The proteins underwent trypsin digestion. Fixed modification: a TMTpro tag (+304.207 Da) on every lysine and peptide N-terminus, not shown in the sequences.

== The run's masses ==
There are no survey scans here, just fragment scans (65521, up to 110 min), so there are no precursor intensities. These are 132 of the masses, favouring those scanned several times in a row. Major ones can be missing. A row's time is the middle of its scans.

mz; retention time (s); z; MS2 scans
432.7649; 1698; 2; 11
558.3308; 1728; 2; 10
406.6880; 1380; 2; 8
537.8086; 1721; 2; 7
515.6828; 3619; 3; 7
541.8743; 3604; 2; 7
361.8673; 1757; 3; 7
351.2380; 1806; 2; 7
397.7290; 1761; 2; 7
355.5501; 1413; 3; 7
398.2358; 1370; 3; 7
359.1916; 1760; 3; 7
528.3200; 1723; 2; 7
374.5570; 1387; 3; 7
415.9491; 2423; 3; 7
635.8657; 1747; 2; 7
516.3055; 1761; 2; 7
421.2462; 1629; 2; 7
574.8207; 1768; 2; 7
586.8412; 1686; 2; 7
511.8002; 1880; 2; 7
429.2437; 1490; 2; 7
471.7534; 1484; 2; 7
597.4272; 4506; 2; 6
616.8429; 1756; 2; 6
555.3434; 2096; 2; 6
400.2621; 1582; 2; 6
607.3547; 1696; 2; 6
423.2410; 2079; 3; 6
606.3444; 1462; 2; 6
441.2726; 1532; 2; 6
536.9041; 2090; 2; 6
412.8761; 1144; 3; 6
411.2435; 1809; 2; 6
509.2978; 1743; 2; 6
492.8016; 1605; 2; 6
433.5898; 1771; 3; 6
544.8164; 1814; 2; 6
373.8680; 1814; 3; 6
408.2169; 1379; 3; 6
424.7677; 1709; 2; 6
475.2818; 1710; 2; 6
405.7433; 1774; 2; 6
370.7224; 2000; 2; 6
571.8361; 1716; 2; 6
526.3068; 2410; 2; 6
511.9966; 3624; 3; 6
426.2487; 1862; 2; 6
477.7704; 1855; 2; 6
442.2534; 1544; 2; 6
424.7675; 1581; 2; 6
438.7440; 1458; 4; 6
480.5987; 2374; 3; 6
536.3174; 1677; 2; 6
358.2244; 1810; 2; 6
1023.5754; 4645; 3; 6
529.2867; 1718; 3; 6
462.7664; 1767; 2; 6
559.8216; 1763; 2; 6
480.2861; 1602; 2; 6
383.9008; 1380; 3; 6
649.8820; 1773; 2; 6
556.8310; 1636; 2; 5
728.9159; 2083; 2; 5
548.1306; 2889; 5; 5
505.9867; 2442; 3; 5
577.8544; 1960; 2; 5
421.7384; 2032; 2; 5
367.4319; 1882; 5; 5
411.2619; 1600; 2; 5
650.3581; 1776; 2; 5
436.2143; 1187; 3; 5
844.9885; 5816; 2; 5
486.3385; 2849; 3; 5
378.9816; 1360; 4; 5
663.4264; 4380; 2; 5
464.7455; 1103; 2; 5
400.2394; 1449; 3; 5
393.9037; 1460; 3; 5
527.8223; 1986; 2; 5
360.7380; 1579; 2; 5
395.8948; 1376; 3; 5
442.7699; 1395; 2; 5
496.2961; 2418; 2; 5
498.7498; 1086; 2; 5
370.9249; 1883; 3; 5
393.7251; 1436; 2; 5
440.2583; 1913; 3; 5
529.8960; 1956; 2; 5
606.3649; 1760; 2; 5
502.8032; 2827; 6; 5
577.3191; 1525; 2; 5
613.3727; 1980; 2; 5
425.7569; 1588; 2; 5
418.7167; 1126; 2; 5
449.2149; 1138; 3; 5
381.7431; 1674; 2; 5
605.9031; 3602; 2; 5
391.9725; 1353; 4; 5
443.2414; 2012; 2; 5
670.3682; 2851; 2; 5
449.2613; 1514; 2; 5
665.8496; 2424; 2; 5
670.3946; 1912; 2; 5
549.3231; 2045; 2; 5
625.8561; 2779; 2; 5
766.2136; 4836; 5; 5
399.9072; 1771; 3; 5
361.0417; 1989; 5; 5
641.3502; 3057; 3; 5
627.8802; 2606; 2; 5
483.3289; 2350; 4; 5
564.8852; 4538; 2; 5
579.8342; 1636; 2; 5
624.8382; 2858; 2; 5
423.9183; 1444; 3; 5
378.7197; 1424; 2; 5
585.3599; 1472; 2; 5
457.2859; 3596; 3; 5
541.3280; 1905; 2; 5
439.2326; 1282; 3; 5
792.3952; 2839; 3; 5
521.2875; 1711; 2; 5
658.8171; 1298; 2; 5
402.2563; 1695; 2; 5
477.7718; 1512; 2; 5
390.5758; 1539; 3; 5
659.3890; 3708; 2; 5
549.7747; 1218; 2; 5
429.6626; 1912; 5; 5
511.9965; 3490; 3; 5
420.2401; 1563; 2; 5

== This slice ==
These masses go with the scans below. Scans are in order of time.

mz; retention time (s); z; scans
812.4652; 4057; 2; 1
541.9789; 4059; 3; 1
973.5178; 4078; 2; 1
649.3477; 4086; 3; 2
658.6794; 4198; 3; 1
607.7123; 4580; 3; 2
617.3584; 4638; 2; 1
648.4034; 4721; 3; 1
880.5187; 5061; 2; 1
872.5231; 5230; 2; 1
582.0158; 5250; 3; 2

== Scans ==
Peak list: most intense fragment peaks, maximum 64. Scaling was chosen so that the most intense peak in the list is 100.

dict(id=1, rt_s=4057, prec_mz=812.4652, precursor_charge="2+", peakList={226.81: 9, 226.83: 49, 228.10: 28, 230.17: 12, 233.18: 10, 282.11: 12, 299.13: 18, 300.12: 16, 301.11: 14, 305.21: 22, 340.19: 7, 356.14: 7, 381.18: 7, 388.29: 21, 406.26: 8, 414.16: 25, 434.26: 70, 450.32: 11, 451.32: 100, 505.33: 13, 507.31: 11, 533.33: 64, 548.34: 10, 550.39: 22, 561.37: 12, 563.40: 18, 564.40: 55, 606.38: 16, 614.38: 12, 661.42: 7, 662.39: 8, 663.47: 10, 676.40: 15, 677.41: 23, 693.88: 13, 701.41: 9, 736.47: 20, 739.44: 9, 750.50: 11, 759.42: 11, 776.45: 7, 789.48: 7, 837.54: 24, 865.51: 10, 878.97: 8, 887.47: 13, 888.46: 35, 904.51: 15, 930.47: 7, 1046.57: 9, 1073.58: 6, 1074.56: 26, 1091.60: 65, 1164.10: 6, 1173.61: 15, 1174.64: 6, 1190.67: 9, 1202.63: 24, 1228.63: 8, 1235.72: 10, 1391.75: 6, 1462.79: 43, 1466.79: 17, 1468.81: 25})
Candidate: EVPEEWVK (confident)
Marked peaks: y1 451.32, y2 550.39, y3 736.47, y4 865.51, y6 1091.60, y7 1190.67, b1 434.26, b2 533.33, b4 759.42, b5 888.46, b7 1173.61, a1 406.26, a2 505.33, int PEE 356.14, intact tag 305.21

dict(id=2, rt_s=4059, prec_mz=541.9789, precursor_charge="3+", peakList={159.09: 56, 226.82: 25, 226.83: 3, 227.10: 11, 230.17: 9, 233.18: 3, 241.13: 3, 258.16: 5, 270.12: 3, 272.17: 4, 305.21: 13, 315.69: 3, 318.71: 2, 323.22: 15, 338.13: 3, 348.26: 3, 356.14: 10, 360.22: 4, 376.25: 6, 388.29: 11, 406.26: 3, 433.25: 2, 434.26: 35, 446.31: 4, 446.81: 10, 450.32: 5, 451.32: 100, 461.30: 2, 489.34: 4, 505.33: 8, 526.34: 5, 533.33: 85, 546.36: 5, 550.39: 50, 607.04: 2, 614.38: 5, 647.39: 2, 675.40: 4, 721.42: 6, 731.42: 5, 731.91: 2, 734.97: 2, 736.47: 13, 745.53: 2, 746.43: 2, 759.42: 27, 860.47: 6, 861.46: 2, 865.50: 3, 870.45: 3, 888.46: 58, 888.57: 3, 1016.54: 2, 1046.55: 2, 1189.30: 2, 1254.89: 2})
Same neutral mass as scan 1, in a different charge state and at about the same time. The peaks in common include that scan's b1, b2, b4, b5, y1, y2, y3 and y4.
Candidate: EVPEEWVK (confident)
Marked peaks: y1 451.32, y2 550.39, y3 736.47, y4 865.50, b1 434.26, b2 533.33, b4 759.42, b5 888.46, y3-NH3^2 360.22, b5-H2O 870.45, a1 406.26, a2 505.33, a4 731.42, a5 860.47, int PE 227.10, int PEE-H2O 338.13, int PEE 356.14, imm(W) 159.09, intact tag 305.21

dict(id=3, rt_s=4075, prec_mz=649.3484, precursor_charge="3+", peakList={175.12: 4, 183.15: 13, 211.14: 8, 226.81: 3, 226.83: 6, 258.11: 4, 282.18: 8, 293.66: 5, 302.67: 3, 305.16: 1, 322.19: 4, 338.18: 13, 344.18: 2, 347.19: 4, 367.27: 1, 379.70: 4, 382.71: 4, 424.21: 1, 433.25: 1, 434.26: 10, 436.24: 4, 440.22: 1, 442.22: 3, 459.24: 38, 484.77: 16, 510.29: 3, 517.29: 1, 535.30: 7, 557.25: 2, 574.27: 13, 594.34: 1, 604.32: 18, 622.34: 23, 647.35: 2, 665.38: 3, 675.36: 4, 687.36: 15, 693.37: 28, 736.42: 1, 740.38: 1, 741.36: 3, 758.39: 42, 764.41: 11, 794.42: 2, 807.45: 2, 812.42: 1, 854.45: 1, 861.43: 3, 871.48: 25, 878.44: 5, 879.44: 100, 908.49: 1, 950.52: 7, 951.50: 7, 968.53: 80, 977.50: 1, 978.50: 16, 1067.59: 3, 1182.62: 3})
Candidate: ETSAADVPLAIDHFR (confident)
Marked peaks: y1 175.12, y2 322.19, y3 459.24, y4 574.27, y5 687.36, y5^2 344.18, y6 758.39, y6^2 379.70, y7 871.48, y7^2 436.24, y8 968.53, y8^2 484.77, y9 1067.59, y10 1182.62, b1 434.26, b2 535.30, b3 622.34, b4 693.37, b5 764.41, b6 879.44, b7 978.50, y2-NH3 305.16, y3-NH3 442.22, y4-NH3 557.25, y6-H2O 740.38, y6-NH3 741.36, y7-NH3 854.45, y8-H2O 950.52, y8-NH3 951.50, b2-H2O 517.29, b3-H2O 604.32, b4-H2O 675.36, b6-H2O 861.43, a3 594.34, a4 665.38, a5 736.42, int PL-CO 183.15, int PL 211.14, int AAD 258.11, int PLA 282.18, int PLAID 510.29, int PLAIDH 647.35

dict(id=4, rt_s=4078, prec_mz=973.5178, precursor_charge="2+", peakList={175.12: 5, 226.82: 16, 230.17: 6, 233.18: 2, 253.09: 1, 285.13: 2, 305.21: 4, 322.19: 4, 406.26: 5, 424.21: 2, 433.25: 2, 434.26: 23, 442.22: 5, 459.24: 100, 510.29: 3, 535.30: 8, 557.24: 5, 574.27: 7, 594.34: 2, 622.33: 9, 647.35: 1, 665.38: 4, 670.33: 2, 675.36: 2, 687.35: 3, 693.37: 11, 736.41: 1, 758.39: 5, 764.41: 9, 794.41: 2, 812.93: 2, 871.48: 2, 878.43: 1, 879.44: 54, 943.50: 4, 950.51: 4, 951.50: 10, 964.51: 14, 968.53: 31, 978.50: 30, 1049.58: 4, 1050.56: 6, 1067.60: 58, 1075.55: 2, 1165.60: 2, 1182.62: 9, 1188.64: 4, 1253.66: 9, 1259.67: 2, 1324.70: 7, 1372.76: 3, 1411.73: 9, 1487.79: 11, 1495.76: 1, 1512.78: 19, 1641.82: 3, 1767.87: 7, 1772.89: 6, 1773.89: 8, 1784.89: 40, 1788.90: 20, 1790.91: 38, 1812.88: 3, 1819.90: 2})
Same neutral mass as scan 3, at another charge and at about the same time. Shared peaks include that scan's y3, y4, y5, y6, y7, y8, y9 and y10.
Candidate: ETSAADVPLAIDHFR (confident)
Marked peaks: y1 175.12, y2 322.19, y3 459.24, y4 574.27, y5 687.35, y6 758.39, y7 871.48, y8 968.53, y9 1067.60, y10 1182.62, y11 1253.66, y12 1324.70, y13 1411.73, y14 1512.78, b1 434.26, b2 535.30, b3 622.33, b4 693.37, b5 764.41, b6 879.44, b7 978.50, b8 1075.55, b9 1188.64, b10 1259.67, b11 1372.76, b12 1487.79, b13^2 812.93, y3-NH3 442.22, y4-NH3 557.24, y5-NH3 670.33, y8-H2O 950.51, y8-NH3 951.50, y9-H2O 1049.58, y9-NH3 1050.56, y10-NH3 1165.60, y14-NH3 1495.76, b4-H2O 675.36, a1 406.26, a3 594.34, a4 665.38, a5 736.41, precursor-H2O^2 964.51, int DH 253.09, int HF 285.13, int PLAID 510.29, intact tag 305.21

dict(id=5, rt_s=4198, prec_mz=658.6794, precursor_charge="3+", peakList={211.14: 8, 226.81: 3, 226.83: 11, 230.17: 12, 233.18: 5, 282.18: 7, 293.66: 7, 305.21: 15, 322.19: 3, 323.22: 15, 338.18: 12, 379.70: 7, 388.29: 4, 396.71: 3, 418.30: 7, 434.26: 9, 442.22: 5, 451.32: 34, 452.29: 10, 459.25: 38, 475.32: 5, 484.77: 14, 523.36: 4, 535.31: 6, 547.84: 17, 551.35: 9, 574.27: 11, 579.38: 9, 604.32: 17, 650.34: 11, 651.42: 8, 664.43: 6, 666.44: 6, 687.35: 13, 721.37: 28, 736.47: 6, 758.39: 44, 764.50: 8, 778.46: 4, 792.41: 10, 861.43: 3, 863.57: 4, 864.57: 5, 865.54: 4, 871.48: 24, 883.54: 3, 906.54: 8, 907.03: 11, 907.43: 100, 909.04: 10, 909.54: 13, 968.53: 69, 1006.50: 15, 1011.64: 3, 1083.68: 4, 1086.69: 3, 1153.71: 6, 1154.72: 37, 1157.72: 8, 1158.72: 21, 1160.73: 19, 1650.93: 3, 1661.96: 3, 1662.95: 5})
Compared with scan 3, this peptide measures about 27.99 Da heavier. Recurring here: that scan's y3, y4, y5, y6, y6^2, y7, y8 and y8^2. Moved by the same mass: scan 3's b3 to 650.34, b4 to 721.37, b5 to 792.41, b6 to 907.43, b7 to 1006.50.
Candidate: ETS[Formyl]AADVPLAIDHFR (leaning)
Marked peaks: y2 322.19, y3 459.25, y4 574.27, y5 687.35, y6 758.39, y6^2 379.70, y7 871.48, y8 968.53, y8^2 484.77, b1 434.26, b2 535.31, b3 650.34, b4 721.37, b5 792.41, b6 907.43, b7 1006.50, y3-NH3 442.22, int PL 211.14, int PLA 282.18, intact tag 305.21

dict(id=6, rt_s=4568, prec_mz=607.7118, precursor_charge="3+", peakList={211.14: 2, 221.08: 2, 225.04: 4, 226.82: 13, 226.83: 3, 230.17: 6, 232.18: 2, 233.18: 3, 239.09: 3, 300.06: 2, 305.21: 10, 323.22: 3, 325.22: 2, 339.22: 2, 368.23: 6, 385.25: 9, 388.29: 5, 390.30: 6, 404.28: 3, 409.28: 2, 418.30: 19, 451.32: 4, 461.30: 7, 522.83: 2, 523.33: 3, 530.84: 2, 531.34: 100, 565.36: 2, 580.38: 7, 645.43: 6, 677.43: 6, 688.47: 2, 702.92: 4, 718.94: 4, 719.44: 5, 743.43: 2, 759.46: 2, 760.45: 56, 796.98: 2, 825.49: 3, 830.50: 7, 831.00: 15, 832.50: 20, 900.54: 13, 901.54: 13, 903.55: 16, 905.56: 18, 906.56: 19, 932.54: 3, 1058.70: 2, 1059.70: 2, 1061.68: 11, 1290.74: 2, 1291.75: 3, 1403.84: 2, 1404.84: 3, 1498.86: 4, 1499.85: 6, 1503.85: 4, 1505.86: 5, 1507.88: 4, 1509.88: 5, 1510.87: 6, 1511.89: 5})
Candidate: LINDPFKPLR (confident)
Marked peaks: y3 385.25, y4^2 409.28, y6 1061.68, y6^2 531.34, y8 1290.74, y9 1403.84, b1 418.30, b3 645.43, b4 760.45, b7^2 718.94, y3-NH3 368.23, y6-NH3^2 522.83, b4-NH3 743.43, a1 390.30, int PL 211.14, int FK 580.38, int PFK 677.43, intact tag 305.21, y6-NH3^2 isotope 523.33, b7^2 isotope 719.44, y8 isotope 1291.75, y9 isotope 1404.84

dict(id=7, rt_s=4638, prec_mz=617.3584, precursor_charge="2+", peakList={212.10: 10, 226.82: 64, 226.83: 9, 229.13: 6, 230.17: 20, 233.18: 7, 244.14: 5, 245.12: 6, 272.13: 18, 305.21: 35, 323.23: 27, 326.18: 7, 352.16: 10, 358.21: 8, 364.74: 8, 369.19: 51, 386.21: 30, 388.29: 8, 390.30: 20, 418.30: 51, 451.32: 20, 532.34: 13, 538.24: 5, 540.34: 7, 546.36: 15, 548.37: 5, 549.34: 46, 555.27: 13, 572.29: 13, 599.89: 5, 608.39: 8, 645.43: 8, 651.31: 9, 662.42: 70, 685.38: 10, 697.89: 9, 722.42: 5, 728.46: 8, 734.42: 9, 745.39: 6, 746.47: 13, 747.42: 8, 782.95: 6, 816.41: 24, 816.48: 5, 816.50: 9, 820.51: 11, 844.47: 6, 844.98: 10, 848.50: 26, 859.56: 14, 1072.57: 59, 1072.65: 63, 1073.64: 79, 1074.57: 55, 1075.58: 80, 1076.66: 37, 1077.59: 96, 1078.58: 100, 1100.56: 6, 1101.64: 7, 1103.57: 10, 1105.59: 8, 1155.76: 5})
Candidate: IMLWPNR (fairly confident)
Marked peaks: y3 386.21, y4 572.29, y5 685.38, b1 418.30, b2 549.34, b3 662.42, b4 848.50, y2-NH3 272.13, y3-NH3 369.19, y4-NH3 555.27, a1 390.30, a4 820.51, intact tag 305.21

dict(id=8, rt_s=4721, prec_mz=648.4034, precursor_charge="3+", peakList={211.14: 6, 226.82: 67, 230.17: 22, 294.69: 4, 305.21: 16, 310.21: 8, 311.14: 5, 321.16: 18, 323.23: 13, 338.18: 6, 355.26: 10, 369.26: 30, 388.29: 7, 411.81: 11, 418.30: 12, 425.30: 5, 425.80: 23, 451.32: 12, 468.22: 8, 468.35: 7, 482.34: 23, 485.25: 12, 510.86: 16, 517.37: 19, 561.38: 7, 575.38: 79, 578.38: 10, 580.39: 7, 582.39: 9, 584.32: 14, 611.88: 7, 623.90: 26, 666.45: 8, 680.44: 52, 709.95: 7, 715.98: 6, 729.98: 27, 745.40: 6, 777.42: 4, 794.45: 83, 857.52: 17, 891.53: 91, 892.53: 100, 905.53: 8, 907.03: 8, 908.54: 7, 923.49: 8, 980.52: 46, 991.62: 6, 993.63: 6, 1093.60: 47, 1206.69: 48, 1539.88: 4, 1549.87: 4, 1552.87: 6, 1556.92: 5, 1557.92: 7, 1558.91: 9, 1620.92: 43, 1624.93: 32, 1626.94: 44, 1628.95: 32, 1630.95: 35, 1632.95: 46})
Candidate: KILGEPIVFYR (confident)
Marked peaks: y2 338.18, y3 485.25, y4 584.32, y6 794.45, y7 923.49, y8 980.52, y9 1093.60, y10 1206.69, b1^2 369.26, b2^2 425.80, b3^2 482.34, b4^2 510.86, b5^2 575.38, b6^2 623.90, b7^2 680.44, b8^2 729.98, y2-NH3 321.16, y3-NH3 468.22, y6-NH3 777.42, int PI 211.14, int PIV 310.21, int FY 311.14, intact tag 305.21

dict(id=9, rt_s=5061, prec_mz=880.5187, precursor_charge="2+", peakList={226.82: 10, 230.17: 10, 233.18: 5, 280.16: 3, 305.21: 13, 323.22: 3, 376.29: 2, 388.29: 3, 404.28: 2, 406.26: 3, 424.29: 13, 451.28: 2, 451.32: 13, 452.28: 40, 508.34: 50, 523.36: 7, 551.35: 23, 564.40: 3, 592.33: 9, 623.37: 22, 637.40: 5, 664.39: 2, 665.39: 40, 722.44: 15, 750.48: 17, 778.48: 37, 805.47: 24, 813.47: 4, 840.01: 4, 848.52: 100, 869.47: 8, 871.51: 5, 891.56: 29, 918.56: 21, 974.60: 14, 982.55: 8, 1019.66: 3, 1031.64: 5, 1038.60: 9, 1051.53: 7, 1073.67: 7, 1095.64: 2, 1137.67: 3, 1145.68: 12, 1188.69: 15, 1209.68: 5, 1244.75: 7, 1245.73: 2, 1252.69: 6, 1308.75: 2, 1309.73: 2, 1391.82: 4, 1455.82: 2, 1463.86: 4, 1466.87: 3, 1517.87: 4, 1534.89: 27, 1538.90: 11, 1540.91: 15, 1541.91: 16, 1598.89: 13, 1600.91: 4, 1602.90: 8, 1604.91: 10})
Candidate: FVNILM[Oxidation]VDGK (confident)
Marked peaks: y1 451.32, y2 508.34, y3 623.37, y4 722.44, y5 869.47, y6 982.55, y7 1095.64, y8 1209.68, y9 1308.75, b1 452.28, b2 551.35, b3 665.39, b4 778.48, b5 891.56, b6 1038.60, b7 1137.67, b8 1252.69, y5-CH4SO 805.47, y6-CH4SO 918.56, y7-CH4SO 1031.64, y8-CH4SO 1145.68, y9-CH4SO 1244.75, b6-CH4SO 974.60, b7-CH4SO 1073.67, b8-CH4SO 1188.69, a1 424.29, a2 523.36, a3 637.40, a4 750.48, precursor-CH4SO^2 848.52, precursor-H2O^2 871.51, intact tag 305.21

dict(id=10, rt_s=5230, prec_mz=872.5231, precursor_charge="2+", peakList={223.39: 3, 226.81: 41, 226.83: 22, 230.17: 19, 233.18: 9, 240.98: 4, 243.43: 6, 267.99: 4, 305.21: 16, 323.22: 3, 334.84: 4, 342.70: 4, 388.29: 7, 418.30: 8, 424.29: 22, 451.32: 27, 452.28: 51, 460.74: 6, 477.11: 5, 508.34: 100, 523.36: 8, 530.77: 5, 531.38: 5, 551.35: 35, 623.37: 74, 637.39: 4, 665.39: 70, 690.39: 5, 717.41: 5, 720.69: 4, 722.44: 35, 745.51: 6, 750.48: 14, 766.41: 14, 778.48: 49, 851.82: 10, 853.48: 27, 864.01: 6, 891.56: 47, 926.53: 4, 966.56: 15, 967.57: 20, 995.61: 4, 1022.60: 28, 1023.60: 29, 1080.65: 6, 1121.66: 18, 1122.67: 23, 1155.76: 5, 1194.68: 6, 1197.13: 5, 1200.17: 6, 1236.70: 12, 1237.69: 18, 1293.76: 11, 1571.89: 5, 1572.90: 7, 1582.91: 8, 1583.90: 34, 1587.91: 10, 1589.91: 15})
Relative to scan 9, this peptide measures about 15.99 Da lighter. Shared peaks include that scan's b2, b3, b4, b5, y1, y2, y3 and y4. Moved by the same mass: scan 9's b6 to 1022.60, b7 to 1121.66, b8 to 1236.70, y5 to 853.48, y6 to 966.56.
Candidate: FVNILMVDGK (confident)
Marked peaks: y1 451.32, y2 508.34, y3 623.37, y4 722.44, y5 853.48, y6 966.56, b1 452.28, b2 551.35, b3 665.39, b4 778.48, b5 891.56, b6 1022.60, b7 1121.66, b8 1236.70, a1 424.29, a2 523.36, a3 637.39, a4 750.48, precursor-NH3^2 864.01, intact tag 305.21, b6 isotope 1023.60, b7 isotope 1122.67, b8 isotope 1237.69

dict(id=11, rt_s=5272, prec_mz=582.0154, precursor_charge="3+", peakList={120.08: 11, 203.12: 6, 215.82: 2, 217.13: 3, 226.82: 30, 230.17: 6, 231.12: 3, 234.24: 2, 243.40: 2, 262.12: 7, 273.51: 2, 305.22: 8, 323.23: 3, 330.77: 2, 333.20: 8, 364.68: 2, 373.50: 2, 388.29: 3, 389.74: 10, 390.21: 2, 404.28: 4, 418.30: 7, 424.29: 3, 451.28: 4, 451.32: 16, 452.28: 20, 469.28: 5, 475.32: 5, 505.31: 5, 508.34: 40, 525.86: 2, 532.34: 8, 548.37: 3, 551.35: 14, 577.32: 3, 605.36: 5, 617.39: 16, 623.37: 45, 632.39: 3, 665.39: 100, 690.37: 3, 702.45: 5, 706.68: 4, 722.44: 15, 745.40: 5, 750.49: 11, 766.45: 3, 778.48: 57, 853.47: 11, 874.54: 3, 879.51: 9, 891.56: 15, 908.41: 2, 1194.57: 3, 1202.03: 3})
Same neutral mass as scan 10, at another charge. Recurring here: scan 10's b3, b4, b5, y1, y2, y3, y4 and y5.
Candidate: FVNILMVDGK (confident)
Marked peaks: y1 451.32, y2 508.34, y3 623.37, y4 722.44, y5 853.47, b1 452.28, b2 551.35, b3 665.39, b4 778.48, b5 891.56, y3-H2O 605.36, b5-NH3 874.54, a1 424.29, a4 750.49, int MV-CO 203.12, int MV 231.12, imm(F) 120.08, intact tag 305.22

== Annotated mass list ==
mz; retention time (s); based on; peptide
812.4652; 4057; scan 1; EVPEEWVK
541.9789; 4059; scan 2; EVPEEWVK
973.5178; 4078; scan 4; ETSAADVPLAIDHFR
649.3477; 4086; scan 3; ETSAADVPLAIDHFR
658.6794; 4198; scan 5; ETS[Formyl]AADVPLAIDHFR (uncertain)
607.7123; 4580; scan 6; LINDPFKPLR
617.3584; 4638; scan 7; IMLWPNR
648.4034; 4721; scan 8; KILGEPIVFYR
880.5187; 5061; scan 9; FVNILM[Oxidation]VDGK
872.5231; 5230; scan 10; FVNILMVDGK
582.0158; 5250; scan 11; FVNILMVDGK